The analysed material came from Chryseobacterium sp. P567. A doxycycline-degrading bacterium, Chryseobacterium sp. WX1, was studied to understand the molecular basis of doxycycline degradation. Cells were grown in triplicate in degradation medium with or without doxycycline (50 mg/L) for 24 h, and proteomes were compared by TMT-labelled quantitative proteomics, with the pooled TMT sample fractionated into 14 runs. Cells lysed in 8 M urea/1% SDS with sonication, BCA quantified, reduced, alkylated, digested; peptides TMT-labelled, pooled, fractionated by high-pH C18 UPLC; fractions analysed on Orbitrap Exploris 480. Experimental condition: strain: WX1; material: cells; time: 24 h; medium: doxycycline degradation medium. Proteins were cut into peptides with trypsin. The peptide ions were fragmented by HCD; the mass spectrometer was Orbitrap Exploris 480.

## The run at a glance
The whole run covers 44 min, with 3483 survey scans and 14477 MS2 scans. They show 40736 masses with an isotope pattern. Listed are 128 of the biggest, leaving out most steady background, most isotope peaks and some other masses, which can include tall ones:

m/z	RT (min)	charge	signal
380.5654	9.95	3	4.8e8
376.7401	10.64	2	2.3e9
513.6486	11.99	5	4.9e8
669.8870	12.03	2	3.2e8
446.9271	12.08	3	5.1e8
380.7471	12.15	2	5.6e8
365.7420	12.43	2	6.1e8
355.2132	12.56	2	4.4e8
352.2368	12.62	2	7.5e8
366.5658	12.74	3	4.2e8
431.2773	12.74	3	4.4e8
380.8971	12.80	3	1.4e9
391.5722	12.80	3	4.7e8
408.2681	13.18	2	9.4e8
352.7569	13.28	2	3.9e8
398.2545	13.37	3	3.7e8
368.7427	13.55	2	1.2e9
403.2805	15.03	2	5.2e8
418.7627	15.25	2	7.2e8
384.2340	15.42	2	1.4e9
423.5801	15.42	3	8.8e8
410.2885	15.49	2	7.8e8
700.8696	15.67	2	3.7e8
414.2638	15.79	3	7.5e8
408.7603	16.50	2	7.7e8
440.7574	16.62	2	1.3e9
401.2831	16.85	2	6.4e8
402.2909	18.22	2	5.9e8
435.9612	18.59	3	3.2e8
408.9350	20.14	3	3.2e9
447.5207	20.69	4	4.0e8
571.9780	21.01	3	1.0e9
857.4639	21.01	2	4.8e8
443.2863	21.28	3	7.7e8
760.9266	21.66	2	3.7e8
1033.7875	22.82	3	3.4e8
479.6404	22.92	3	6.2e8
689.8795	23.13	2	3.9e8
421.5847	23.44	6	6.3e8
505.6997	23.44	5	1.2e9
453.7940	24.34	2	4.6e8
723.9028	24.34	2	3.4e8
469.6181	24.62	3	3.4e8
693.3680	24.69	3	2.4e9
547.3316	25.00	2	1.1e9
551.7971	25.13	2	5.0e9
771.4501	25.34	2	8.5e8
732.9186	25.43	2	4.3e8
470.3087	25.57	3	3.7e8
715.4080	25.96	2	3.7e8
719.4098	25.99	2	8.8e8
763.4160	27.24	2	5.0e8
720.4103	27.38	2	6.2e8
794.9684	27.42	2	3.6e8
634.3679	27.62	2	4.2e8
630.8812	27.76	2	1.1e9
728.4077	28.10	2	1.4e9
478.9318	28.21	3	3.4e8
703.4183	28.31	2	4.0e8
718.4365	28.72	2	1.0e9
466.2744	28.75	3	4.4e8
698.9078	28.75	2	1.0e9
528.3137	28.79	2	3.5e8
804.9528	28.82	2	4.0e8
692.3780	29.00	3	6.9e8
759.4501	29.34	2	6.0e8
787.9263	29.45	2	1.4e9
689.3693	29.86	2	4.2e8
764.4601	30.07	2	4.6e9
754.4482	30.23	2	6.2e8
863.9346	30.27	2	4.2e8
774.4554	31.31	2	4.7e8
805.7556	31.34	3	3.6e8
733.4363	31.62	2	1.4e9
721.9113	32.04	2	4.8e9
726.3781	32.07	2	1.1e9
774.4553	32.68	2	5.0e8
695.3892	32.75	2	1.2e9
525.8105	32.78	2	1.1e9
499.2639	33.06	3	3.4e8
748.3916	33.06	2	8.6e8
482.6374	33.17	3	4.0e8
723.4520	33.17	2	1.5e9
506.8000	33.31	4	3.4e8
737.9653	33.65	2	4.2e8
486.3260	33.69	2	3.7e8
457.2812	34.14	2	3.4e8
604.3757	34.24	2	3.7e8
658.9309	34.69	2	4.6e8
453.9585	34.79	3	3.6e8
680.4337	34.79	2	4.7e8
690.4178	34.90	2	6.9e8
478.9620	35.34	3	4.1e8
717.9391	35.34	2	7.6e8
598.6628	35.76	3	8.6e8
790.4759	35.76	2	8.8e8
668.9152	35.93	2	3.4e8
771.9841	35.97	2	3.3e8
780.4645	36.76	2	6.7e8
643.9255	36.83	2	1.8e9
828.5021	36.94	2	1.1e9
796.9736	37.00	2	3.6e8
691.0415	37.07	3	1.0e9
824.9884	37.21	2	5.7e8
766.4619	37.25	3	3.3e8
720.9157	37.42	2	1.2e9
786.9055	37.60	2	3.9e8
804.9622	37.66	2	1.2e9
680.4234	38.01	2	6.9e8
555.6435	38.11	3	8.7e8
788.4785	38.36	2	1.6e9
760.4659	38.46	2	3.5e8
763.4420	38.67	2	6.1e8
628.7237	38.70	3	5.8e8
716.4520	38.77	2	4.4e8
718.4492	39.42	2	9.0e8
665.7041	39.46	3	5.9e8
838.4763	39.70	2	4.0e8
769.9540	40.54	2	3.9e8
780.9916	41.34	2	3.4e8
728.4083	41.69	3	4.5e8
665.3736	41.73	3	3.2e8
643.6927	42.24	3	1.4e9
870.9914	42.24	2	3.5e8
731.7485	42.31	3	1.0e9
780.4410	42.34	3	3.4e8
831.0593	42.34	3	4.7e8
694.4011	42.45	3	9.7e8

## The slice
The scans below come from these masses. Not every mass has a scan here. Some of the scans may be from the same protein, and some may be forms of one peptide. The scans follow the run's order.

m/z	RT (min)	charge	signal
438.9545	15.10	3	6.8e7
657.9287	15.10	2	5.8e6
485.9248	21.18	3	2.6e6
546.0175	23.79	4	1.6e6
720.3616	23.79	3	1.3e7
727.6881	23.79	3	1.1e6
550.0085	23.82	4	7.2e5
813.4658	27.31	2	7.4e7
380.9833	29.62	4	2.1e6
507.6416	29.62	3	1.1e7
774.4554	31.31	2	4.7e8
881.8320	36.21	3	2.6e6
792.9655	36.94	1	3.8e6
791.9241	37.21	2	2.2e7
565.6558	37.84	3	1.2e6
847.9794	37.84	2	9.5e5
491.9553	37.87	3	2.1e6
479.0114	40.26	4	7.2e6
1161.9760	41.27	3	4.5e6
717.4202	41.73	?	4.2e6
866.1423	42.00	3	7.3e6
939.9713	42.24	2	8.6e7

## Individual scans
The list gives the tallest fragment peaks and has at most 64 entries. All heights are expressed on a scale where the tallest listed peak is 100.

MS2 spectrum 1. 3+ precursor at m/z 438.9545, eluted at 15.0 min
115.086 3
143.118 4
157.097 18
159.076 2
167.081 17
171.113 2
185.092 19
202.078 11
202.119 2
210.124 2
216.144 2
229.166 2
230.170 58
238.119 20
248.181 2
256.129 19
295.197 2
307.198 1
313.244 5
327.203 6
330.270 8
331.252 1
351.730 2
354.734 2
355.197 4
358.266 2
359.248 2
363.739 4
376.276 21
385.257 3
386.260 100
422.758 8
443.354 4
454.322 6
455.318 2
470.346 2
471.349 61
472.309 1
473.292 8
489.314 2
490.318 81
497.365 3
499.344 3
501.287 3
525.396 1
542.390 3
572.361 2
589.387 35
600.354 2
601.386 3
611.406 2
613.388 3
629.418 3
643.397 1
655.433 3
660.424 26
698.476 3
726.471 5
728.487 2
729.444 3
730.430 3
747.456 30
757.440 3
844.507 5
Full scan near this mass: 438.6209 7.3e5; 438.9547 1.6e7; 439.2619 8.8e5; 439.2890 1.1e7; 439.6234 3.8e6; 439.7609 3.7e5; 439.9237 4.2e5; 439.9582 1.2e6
Proposed peptide: LK(tmt)PSAVNK(tmt) [99%]
From: 4Fe-4S dicluster domain-containing protein (EU348_18225, A0A411DRM4, Chryseobacterium indologenes)
Fragment annotation:
376.276,y1
490.318,y2
589.387,y3
295.197,y3++
660.424,y4
747.456,y5
844.507,y6
422.758,y6++
601.386,y7++
471.349,b2
655.433,b4
726.471,b5
363.739,b5++
358.266,y1-H2O
359.248,y1-NH3
472.309,y2-H2O
473.292,y2-NH3
572.361,y3-NH3
643.397,y4-NH3
729.444,y5-H2O
730.430,y5-NH3
454.322,b2-NH3
354.734,b5-H2O++
443.354,a2
698.476,a5
143.118,internal-AV-CO
157.097,internal-PS-CO
159.076,internal-SA
167.081,internal-PS-H2O
171.113,internal-AV
185.092,internal-PS
238.119,internal-PSA-H2O
256.129,internal-PSA
355.197,internal-PSAV
455.318,internal-K(tmt)P
613.388,internal-K(tmt)PSA
230.170,tag ion

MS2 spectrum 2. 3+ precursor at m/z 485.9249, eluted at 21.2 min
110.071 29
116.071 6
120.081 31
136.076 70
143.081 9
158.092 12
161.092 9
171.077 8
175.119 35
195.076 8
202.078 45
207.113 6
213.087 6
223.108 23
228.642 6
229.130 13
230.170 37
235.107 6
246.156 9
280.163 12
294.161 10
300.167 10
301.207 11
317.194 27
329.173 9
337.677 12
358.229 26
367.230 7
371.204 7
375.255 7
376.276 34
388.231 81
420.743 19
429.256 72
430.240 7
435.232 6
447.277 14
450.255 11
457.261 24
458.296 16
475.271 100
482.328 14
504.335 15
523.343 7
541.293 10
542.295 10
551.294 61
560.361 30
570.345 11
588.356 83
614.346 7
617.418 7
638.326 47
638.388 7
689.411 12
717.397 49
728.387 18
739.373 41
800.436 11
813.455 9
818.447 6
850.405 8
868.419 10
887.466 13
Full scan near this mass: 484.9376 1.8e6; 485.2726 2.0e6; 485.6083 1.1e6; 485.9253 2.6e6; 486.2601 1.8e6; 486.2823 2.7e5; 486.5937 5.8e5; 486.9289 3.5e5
Proposed peptide: (tmt)-ASSLETSYAAAR [99%]
From: 4Fe-4S dicluster domain-containing protein (EU348_18225, A0A411DRM4, Chryseobacterium indologenes)
Fragment annotation:
175.119,y1
246.156,y2
317.194,y3
388.231,y4
551.294,y5
638.326,y6
739.373,y7
868.419,y8
301.207,b1
475.271,b3
588.356,b4
717.397,b5
818.447,b6
158.092,y1-NH3
229.130,y2-NH3
300.167,y3-NH3
371.204,y4-NH3
850.405,y8-H2O
457.261,b3-H2O
570.345,b4-H2O
800.436,b6-H2O
887.466,b7-H2O
447.277,a3
560.361,a4
728.387,precursor++
143.081,internal-AA
207.113,internal-YA-CO
235.107,internal-YA
136.076,imm Y
230.170,tag ion

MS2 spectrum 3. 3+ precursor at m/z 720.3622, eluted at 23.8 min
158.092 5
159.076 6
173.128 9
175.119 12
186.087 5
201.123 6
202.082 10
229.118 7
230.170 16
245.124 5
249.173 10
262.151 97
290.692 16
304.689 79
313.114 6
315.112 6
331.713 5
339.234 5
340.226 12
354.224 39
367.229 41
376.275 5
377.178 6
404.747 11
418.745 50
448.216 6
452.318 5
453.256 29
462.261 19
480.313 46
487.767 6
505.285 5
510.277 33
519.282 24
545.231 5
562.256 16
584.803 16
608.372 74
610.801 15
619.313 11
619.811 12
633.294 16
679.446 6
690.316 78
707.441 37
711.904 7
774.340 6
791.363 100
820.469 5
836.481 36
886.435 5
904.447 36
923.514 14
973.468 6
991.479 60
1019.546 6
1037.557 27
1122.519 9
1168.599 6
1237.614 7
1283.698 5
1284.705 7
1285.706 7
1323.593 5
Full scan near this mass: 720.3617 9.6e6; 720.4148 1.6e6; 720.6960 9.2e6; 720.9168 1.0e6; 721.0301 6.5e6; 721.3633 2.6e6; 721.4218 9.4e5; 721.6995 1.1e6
Proposed peptide: (tmt)-HIQVESNMSLTGANADSR [99%]
From: 4Fe-4S dicluster domain-containing protein (EU348_18225, A0A411DRM4, Chryseobacterium indologenes)
Fragment annotation:
175.119,y1
262.151,y2
377.178,y3
448.216,y4
562.256,y5
633.294,y6
690.316,y7
791.363,y8
904.447,y9
991.479,y10
1122.519,y11
1323.593,y13
367.229,b1
480.313,b2
608.372,b3
304.689,b3++
707.441,b4
354.224,b4++
836.481,b5
418.745,b5++
923.514,b6
462.261,b6++
1037.557,b7
519.282,b7++
1168.599,b8
584.803,b8++
158.092,y1-NH3
245.124,y2-NH3
545.231,y5-NH3
774.340,y8-NH3
886.435,y9-H2O
973.468,y10-H2O
453.256,b6-H2O++
1019.546,b7-H2O
510.277,b7-H2O++
1237.614,b9-H2O
619.313,b9-H2O++
619.811,b9-NH3++
339.234,a1
452.318,a2
679.446,a4
159.076,internal-TG
173.128,internal-SL-CO
186.087,internal-AN
201.123,internal-SL
202.082,internal-SN
229.118,internal-VE
230.170,tag ion

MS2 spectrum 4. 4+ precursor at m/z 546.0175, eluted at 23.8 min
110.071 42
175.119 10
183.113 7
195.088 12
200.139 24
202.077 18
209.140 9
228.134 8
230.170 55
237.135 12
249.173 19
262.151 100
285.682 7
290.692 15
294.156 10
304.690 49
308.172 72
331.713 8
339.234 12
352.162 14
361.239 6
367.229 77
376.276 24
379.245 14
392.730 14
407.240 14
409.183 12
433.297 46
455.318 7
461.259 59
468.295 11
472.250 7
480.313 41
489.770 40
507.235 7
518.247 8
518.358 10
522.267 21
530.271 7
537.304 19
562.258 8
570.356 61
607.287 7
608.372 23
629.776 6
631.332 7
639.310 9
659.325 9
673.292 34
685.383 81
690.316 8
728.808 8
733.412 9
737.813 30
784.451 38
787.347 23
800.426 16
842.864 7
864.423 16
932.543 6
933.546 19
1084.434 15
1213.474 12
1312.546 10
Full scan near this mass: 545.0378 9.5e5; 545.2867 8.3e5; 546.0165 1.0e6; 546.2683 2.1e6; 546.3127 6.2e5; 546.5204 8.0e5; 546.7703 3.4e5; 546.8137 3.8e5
Against scan 3, the neutral mass is about 21.98 Da heavier. Shared peaks include scan 3's b1, b2, b3, b3++, y1, y2, y5 and y7. Moved by the same mass, divided by the ion's charge: scan 3's b7++ to 530.271.
Proposed peptide: (tmt)-HIQVESNMSLTGANADSR with a sodium ion in place of a proton (+21.982 Da) (unlocalised) [90%]
From: 4Fe-4S dicluster domain-containing protein (EU348_18225, A0A411DRM4, Chryseobacterium indologenes)
Fragment annotation:
175.119,y1
262.151,y2
562.258,y5
690.316,y7
737.813,y14++
787.347,y15++
367.229,b1
480.313,b2
608.372,b3
304.690,b3++
530.271,b7++
639.310,b9++
673.292,y7-NH3
728.808,y14-H2O++
842.864,y16-NH3++
339.234,a1
110.071,imm H
230.170,tag ion

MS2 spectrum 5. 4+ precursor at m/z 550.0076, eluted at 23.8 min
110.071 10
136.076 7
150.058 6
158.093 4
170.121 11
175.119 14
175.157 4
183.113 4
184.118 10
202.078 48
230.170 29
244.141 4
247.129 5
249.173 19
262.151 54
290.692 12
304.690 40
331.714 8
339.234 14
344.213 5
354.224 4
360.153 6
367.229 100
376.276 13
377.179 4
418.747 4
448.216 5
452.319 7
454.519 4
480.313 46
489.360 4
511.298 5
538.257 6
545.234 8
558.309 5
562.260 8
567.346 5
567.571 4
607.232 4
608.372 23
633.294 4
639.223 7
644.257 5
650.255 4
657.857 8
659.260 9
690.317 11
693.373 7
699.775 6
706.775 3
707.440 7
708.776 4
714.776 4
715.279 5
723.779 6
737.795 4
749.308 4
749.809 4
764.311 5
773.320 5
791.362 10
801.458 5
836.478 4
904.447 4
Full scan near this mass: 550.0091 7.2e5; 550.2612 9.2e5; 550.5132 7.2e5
Proposed peptide: none found

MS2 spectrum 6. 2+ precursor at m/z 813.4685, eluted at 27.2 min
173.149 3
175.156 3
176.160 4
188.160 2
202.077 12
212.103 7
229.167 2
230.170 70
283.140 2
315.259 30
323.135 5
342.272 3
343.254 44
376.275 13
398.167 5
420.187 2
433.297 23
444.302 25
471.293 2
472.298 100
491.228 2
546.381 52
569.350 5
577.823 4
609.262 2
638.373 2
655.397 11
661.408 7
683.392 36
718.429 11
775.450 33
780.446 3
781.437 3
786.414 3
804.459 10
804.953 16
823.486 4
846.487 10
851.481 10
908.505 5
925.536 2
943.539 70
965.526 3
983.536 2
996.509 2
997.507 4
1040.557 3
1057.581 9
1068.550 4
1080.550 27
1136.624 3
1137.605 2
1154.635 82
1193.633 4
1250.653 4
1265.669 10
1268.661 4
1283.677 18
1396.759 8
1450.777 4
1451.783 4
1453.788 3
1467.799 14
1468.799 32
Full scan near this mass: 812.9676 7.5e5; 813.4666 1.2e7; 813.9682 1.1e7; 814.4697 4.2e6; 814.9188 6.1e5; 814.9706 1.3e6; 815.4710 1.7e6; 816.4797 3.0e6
Proposed peptide: (tmt)-IEPNPAGGDLGK(tmt) [99%]
From: 4Fe-4S dicluster domain-containing protein (EU348_18225, A0A411DRM4, Chryseobacterium indologenes)
Fragment annotation:
376.275,y1
433.297,y2
546.381,y3
661.408,y4
718.429,y5
775.450,y6
846.487,y7
943.539,y8
1057.581,y9
1154.635,y10
577.823,y10++
1283.677,y11
343.254,b1
472.298,b2
569.350,b3
683.392,b4
780.446,b5
851.481,b6
908.505,b7
965.526,b8
1080.550,b9
1193.633,b10
1250.653,b11
925.536,y8-H2O
1040.557,y9-NH3
1136.624,y10-H2O
1137.605,y10-NH3
1265.669,y11-H2O
315.259,a1
444.302,a2
655.397,a4
823.486,a6
804.459,precursor-H2O++
804.953,precursor-NH3++
212.103,internal-PN
283.140,internal-NPA
398.167,internal-PAGGD
230.170,tag ion

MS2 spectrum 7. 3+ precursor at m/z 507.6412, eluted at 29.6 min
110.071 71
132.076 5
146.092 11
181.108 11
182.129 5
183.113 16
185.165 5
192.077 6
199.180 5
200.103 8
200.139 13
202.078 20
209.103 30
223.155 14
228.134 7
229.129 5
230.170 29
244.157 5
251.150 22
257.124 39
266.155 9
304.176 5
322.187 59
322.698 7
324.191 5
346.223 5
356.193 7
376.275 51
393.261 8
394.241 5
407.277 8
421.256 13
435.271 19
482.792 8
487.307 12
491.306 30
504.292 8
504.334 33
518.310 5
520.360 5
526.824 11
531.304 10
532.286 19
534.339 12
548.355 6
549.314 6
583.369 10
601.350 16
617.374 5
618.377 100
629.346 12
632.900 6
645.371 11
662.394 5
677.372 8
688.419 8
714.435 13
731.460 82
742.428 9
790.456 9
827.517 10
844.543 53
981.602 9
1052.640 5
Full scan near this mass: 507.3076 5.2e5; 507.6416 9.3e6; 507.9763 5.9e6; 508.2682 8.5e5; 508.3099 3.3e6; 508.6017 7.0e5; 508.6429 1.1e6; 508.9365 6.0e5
Proposed peptide: GAQVLAHLINQK(tmt) [99%]
From: 4Fe-4S dicluster domain-containing protein (EU348_18225, A0A411DRM4, Chryseobacterium indologenes)
Fragment annotation:
376.275,y1
504.334,y2
618.377,y3
731.460,y4
844.543,y5
981.602,y6
491.306,y6++
1052.640,y7
526.824,y7++
583.369,y8++
632.900,y9++
257.124,b3
356.193,b4
677.372,b7
790.456,b8
487.307,y2-NH3
244.157,y2-NH3++
601.350,y3-NH3
714.435,y4-NH3
827.517,y5-NH3
482.792,y6-NH3++
518.310,y7-NH3++
688.419,y10-NH3++
229.129,a3
181.108,internal-AH-CO
200.103,internal-AQ
200.139,internal-QV-CO
209.103,internal-AH
223.155,internal-HL-CO
228.134,internal-QV
251.150,internal-HL
322.187,internal-LAH
421.256,internal-VLAH
435.271,internal-LAHL
110.071,imm H
230.170,tag ion

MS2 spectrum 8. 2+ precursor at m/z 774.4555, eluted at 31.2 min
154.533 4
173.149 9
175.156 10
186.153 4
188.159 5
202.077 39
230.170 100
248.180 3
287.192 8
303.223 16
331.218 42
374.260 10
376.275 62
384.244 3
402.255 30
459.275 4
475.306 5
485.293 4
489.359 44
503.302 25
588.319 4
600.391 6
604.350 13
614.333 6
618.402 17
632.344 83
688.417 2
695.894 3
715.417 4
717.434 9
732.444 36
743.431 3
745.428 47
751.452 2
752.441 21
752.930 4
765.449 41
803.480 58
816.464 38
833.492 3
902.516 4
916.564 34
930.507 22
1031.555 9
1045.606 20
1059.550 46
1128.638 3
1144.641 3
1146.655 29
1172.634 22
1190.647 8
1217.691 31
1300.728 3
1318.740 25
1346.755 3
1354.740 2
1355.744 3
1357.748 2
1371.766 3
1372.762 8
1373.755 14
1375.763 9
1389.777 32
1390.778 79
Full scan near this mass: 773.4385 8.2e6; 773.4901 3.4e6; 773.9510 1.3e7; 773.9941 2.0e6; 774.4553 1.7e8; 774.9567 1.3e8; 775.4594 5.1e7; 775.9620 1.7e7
Proposed peptide: (tmt)-TATEIANELK(tmt) [99%]
From: 4Fe-4S dicluster domain-containing protein (EU348_18225, A0A411DRM4, Chryseobacterium indologenes)
Fragment annotation:
376.275,y1
489.359,y2
618.402,y3
732.444,y4
803.480,y5
916.564,y6
1045.606,y7
1146.655,y8
1217.691,y9
331.218,b1
402.255,b2
503.302,b3
632.344,b4
745.428,b5
816.464,b6
930.507,b7
1059.550,b8
1172.634,b9
600.391,y3-H2O
715.417,y4-NH3
1128.638,y8-H2O
384.244,b2-H2O
485.293,b3-H2O
614.333,b4-H2O
303.223,a1
374.260,a2
475.306,a3
604.350,a4
717.434,a5
902.516,a7
1031.555,a8
1144.641,a9
765.449,precursor-H2O++
230.170,tag ion

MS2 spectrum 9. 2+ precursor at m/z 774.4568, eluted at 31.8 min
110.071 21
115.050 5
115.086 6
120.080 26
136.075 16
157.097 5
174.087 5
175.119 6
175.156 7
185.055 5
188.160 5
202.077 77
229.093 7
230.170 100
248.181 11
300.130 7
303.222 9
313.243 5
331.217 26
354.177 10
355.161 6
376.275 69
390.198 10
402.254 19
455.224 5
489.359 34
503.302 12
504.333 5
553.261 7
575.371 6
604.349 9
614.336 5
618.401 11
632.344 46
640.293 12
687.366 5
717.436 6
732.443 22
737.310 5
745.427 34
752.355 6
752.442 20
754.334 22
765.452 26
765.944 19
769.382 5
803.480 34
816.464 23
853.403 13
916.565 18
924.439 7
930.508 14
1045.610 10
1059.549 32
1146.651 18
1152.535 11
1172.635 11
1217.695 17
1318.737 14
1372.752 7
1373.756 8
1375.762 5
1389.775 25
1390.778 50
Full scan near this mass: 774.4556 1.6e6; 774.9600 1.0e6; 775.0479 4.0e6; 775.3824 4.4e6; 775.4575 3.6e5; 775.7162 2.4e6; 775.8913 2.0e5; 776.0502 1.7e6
The same precursor as scan 8. Shared peaks include that scan's y2, y3, y4, y5, y6, y7, y8 and y9.
Proposed peptide: (tmt)-TATEIANELK(tmt) [99%]
From: 4Fe-4S dicluster domain-containing protein (EU348_18225, A0A411DRM4, Chryseobacterium indologenes)
Fragment annotation:
376.275,y1
489.359,y2
618.401,y3
732.443,y4
803.480,y5
916.565,y6
1045.610,y7
1146.651,y8
1217.695,y9
331.217,b1
402.254,b2
503.302,b3
632.344,b4
745.427,b5
816.464,b6
930.508,b7
1059.549,b8
1172.635,b9
614.336,b4-H2O
303.222,a1
604.349,a4
717.436,a5
765.452,precursor-H2O++
765.944,precursor-NH3++
230.170,tag ion

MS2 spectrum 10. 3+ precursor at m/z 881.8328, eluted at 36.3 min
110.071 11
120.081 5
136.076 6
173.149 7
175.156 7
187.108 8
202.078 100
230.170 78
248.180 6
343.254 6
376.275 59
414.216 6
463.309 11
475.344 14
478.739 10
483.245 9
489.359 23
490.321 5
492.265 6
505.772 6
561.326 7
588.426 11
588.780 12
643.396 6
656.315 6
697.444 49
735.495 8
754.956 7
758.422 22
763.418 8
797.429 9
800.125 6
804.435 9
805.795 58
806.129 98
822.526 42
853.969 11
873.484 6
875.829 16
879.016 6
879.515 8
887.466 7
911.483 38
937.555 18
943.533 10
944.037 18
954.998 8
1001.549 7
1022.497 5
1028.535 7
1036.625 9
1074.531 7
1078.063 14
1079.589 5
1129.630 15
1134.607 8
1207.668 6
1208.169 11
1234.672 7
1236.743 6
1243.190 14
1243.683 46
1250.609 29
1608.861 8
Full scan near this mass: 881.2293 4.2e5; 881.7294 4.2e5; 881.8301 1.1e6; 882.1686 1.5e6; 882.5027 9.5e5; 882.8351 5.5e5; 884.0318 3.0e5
Proposed peptide: LDGK(tmt)DETFDK(tmt)VDSFVIK(tmt) [99%]
From: 4Fe-4S dicluster domain-containing protein (EU348_18225, A0A411DRM4, Chryseobacterium indologenes)
Fragment annotation:
376.275,y1
489.359,y2
588.426,y3
735.495,y4
822.526,y5
937.555,y6
1036.625,y7
697.444,y8++
754.956,y9++
879.016,y11++
943.533,y12++
805.795,y15+++
643.396,b4
758.422,b5
887.466,b6
1250.609,b9
804.435,b10++
853.969,b11++
911.483,b12++
954.998,b13++
1028.535,b14++
1078.063,b15++
1134.607,b16++
875.829,precursor-H2O+++
120.081,imm F
230.170,tag ion
806.129,y15+++ M+1
879.515,y11++ M+1
944.037,y12++ M+1

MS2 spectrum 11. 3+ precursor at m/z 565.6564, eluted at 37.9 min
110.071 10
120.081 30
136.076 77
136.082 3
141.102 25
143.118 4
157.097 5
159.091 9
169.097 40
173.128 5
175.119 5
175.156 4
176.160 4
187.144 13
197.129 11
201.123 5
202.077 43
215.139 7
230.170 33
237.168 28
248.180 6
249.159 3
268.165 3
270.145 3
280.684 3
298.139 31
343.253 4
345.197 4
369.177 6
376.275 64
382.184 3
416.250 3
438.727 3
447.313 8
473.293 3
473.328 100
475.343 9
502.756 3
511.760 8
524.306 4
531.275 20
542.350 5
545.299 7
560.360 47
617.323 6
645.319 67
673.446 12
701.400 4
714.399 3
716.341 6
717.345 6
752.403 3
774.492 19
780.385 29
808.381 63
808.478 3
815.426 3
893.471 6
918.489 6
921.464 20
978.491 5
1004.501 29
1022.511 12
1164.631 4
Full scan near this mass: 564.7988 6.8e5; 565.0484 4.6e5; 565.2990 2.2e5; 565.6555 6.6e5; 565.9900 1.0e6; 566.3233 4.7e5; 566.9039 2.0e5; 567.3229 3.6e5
Proposed peptide: (tmt)-WDNYLTISPK(tmt) [99%]
From: 4Fe-4S dicluster domain-containing protein (EU348_18225, A0A411DRM4, Chryseobacterium indologenes)
Fragment annotation:
376.275,y1
473.328,y2
237.168,y2++
560.360,y3
280.684,y3++
673.446,y4
774.492,y5
416.250,b1
531.275,b2
645.319,b3
808.381,b4
921.464,b5
1022.511,b6
542.350,y3-H2O
1004.501,b6-H2O
617.323,a3
780.385,a4
893.471,a5
173.128,internal-IS-CO
187.144,internal-LT-CO
197.129,internal-LT-H2O
201.123,internal-IS
215.139,internal-LT
136.076,imm Y
159.091,imm W
230.170,tag ion

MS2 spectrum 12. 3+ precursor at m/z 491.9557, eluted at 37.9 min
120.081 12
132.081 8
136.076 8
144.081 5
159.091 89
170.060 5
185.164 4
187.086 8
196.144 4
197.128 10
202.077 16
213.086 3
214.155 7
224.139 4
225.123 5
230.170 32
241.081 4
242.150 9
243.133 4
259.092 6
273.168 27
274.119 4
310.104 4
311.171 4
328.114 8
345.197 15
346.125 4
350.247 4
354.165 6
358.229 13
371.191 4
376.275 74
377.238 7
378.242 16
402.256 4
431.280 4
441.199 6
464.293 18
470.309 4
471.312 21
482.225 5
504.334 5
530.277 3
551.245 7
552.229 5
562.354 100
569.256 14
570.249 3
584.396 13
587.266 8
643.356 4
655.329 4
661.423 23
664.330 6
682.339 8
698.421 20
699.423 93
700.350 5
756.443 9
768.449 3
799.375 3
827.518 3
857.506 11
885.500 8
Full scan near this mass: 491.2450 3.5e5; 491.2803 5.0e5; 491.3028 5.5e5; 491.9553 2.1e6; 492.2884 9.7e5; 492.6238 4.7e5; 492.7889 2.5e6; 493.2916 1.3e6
Proposed peptide: QIEESLLVWK(tmt) [99%]
From: 4Fe-4S dicluster domain-containing protein (EU348_18225, A0A411DRM4, Chryseobacterium indologenes)
Fragment annotation:
376.275,y1
562.354,y2
661.423,y3
242.150,b2
371.191,b3
587.266,b5
700.350,b6
273.168,y2-NH3++
224.139,b2-H2O
225.123,b2-NH3
354.165,b3-NH3
482.225,b4-H2O
569.256,b5-H2O
682.339,b6-H2O
214.155,a2
241.081,internal-EE-H2O
243.133,internal-IE
259.092,internal-EE
328.114,internal-EES-H2O
346.125,internal-EES
159.091,imm W
230.170,tag ion

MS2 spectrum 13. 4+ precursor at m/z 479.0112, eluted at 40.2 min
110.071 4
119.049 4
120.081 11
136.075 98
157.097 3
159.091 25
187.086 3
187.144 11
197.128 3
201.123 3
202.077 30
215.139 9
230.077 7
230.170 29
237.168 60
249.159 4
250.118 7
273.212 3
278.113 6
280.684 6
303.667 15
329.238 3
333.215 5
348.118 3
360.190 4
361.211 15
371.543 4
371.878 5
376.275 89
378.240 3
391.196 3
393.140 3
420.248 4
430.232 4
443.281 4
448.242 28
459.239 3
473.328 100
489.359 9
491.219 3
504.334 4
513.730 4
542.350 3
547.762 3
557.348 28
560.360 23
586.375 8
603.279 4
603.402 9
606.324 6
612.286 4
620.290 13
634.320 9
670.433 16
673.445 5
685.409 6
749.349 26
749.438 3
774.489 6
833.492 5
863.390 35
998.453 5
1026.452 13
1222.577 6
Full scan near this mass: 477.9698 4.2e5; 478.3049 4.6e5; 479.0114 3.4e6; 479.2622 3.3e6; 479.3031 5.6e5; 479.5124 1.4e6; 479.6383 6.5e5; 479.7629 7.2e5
Compared with scan 11, the neutral mass is about 218.07 Da heavier. Shared peaks include that scan's y1, y2, y2++, y3, y3++, y4 and y5. Shifted by that mass: that scan's b1 to 634.320 (b3 here), b2 to 749.349 (b4 here), b3 to 863.390 (b5 here), b4 to 1026.452 (b6 here).
Proposed peptide: (tmt)-MSWDNYLTISPK(tmt) [99%]
From: 4Fe-4S dicluster domain-containing protein (EU348_18225, A0A411DRM4, Chryseobacterium indologenes)
Fragment annotation:
376.275,y1
473.328,y2
237.168,y2++
560.360,y3
280.684,y3++
673.445,y4
774.489,y5
361.211,b1
448.242,b2
634.320,b3
749.349,b4
863.390,b5
1026.452,b6
542.350,y3-H2O
430.232,b2-H2O
1222.577,b8-H2O
333.215,a1
420.248,a2
606.324,a3
998.453,a6
187.144,internal-LT-CO
197.128,internal-LT-H2O
201.123,internal-IS
215.139,internal-LT
230.077,internal-DN
250.118,internal-NY-CO
278.113,internal-NY
391.196,internal-NYL
393.140,internal-DNY
136.075,imm Y
159.091,imm W
230.170,tag ion

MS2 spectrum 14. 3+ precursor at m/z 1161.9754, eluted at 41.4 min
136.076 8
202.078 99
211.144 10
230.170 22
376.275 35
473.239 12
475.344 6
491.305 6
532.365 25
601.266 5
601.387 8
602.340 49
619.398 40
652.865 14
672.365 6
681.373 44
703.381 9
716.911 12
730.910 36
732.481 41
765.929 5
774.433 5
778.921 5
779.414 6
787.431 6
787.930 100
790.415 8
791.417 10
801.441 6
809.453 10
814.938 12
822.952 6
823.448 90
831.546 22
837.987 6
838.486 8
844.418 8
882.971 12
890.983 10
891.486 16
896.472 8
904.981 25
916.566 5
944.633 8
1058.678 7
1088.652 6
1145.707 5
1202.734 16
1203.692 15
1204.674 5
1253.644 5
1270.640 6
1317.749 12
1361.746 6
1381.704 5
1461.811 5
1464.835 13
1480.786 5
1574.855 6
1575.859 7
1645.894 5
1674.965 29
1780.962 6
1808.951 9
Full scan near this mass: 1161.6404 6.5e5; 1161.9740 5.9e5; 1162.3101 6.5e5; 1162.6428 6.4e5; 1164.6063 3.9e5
Proposed peptide: (tmt)-K(tmt)NSGATADTGVNAYPLFDGSNLVLSGVK(tmt) as its M+1 isotope [99%]
From: 4Fe-4S dicluster domain-containing protein (EU348_18225, A0A411DRM4, Chryseobacterium indologenes)
Fragment annotation:
376.275,y1
475.344,y2
532.365,y3
619.398,y4
732.481,y5
831.546,y6
944.633,y7
1058.678,y8
1145.707,y9
1202.734,y10
1317.749,y11
1464.835,y12
1674.965,y14
837.987,y14++
916.566,b5
1088.652,b7
602.340,b8++
652.865,b9++
1361.746,b10
681.373,b10++
730.910,b11++
1574.855,b12
787.930,b12++
1645.894,b13
823.448,b13++
1808.951,b14
904.981,b14++
601.387,y4-H2O
672.365,b10-H2O++
778.921,b12-H2O++
779.414,b12-NH3++
814.938,b13-NH3++
896.472,b14-NH3++
1780.962,a14
211.144,internal-PL
473.239,internal-PLFD
136.076,imm Y
230.170,tag ion
838.486,y14++ M+1
1575.859,b12 M+1

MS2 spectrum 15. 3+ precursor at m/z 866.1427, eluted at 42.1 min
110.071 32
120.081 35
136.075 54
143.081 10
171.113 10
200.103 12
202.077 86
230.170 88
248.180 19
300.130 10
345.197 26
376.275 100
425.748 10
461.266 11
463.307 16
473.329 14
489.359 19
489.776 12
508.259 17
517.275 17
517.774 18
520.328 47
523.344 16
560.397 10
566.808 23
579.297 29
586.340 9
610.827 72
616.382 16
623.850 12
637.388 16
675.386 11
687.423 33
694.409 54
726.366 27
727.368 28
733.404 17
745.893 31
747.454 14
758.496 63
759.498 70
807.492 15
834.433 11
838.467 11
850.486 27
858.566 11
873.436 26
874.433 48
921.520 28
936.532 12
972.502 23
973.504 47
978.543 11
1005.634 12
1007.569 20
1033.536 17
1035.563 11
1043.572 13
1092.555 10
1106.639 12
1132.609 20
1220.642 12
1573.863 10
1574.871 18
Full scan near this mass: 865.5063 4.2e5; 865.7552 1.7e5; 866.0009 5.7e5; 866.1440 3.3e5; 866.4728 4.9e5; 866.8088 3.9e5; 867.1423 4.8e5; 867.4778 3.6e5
Proposed peptide: (tmt)-ATTLAYAGGNAAQAVAELGNFK(tmt) [99%]
From: 4Fe-4S dicluster domain-containing protein (EU348_18225, A0A411DRM4, Chryseobacterium indologenes)
Fragment annotation:
376.275,y1
523.344,y2
637.388,y3
694.409,y4
807.492,y5
936.532,y6
1007.569,y7
1106.639,y8
616.382,b4
687.423,b5
850.486,b6
921.520,b7
978.543,b8
1035.563,b9
1220.642,b11
300.130,internal-AGGN
120.081,imm F
136.075,imm Y
230.170,tag ion

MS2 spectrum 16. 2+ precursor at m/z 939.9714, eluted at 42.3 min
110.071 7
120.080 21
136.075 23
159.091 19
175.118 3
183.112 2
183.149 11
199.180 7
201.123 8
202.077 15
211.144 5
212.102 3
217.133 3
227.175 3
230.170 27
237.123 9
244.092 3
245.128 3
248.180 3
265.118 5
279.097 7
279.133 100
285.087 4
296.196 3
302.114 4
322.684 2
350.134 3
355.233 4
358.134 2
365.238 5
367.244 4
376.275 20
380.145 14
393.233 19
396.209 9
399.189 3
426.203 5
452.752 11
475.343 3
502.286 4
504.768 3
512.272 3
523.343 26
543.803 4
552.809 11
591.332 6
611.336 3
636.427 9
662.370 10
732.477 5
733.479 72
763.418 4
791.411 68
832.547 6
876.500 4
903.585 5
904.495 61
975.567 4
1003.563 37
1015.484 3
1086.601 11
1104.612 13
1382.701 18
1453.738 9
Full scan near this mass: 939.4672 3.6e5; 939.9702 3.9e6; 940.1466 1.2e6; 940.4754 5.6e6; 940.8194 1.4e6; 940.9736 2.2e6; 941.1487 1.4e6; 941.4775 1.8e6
Proposed peptide: (tmt)-YPTAELVTYDAFPY [99%]
From: 4Fe-4S dicluster domain-containing protein (EU348_18225, A0A411DRM4, Chryseobacterium indologenes)
Fragment annotation:
279.133,y2
426.203,y3
393.233,b1
591.332,b3
662.370,b4
791.411,b5
904.495,b6
1003.563,b7
1104.612,b8
1382.701,b10
1453.738,b11
1086.601,b8-H2O
365.238,a1
763.418,a5
876.500,a6
975.567,a7
183.112,internal-VT-H2O
201.123,internal-VT
217.133,internal-FP-CO
237.123,internal-TY-CO
245.128,internal-FP
265.118,internal-TY
279.097,internal-YD
350.134,internal-YDA
380.145,internal-TYD
399.189,internal-PTAE
512.272,internal-PTAEL
611.336,internal-PTAELV
120.080,imm F
136.075,imm Y
230.170,tag ion

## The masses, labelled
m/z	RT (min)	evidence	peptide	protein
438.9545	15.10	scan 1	LK(tmt)PSAVNK(tmt)	4Fe-4S dicluster domain-containing protein (A0A411DRM4)
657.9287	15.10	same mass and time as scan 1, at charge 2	LK(tmt)PSAVNK(tmt)	4Fe-4S dicluster domain-containing protein (A0A411DRM4)
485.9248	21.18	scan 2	(tmt)-ASSLETSYAAAR	4Fe-4S dicluster domain-containing protein (A0A411DRM4)
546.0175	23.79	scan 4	(tmt)-HIQVESNMSLTGANADSR plus a sodium ion in place of a proton (+21.982 Da), site not determined	4Fe-4S dicluster domain-containing protein (A0A411DRM4)
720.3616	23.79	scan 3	(tmt)-HIQVESNMSLTGANADSR	4Fe-4S dicluster domain-containing protein (A0A411DRM4)
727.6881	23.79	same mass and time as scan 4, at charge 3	(tmt)-HIQVESNMSLTGANADSR with a sodium ion in place of a proton (+21.982 Da) (unlocalised)	4Fe-4S dicluster domain-containing protein (A0A411DRM4)
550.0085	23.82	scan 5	unlabelled	-
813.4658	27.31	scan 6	(tmt)-IEPNPAGGDLGK(tmt)	4Fe-4S dicluster domain-containing protein (A0A411DRM4)
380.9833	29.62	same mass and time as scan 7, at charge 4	GAQVLAHLINQK(tmt)	4Fe-4S dicluster domain-containing protein (A0A411DRM4)
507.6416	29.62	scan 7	GAQVLAHLINQK(tmt)	4Fe-4S dicluster domain-containing protein (A0A411DRM4)
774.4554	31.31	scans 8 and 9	(tmt)-TATEIANELK(tmt)	4Fe-4S dicluster domain-containing protein (A0A411DRM4)
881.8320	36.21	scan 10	LDGK(tmt)DETFDK(tmt)VDSFVIK(tmt)	4Fe-4S dicluster domain-containing protein (A0A411DRM4)
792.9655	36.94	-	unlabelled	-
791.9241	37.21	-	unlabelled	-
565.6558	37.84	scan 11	(tmt)-WDNYLTISPK(tmt)	4Fe-4S dicluster domain-containing protein (A0A411DRM4)
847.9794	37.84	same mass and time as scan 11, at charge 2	(tmt)-WDNYLTISPK(tmt)	4Fe-4S dicluster domain-containing protein (A0A411DRM4)
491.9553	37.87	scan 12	QIEESLLVWK(tmt)	4Fe-4S dicluster domain-containing protein (A0A411DRM4)
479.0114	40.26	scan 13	(tmt)-MSWDNYLTISPK(tmt)	4Fe-4S dicluster domain-containing protein (A0A411DRM4)
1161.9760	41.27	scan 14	(tmt)-K(tmt)NSGATADTGVNAYPLFDGSNLVLSGVK(tmt) as its M+1 isotope	4Fe-4S dicluster domain-containing protein (A0A411DRM4)
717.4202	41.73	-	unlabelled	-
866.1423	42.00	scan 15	(tmt)-ATTLAYAGGNAAQAVAELGNFK(tmt)	4Fe-4S dicluster domain-containing protein (A0A411DRM4)
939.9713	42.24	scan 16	(tmt)-YPTAELVTYDAFPY	4Fe-4S dicluster domain-containing protein (A0A411DRM4)

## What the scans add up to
- Scans 1, 2, 3, 4, 6, 7, 8, 9, 10, 11, 12, 13, 14, 15 and 16: 13 peptides of 4Fe-4S dicluster domain-containing protein (EU348_18225, A0A411DRM4, Chryseobacterium indologenes). These scans cover residues 119-130, 153-169, 204-217, 257-268, 277-294, 297-304, 322-331, 346-357, 472-481, 522-543, 578-589 and 645-672 of its 1020 residues.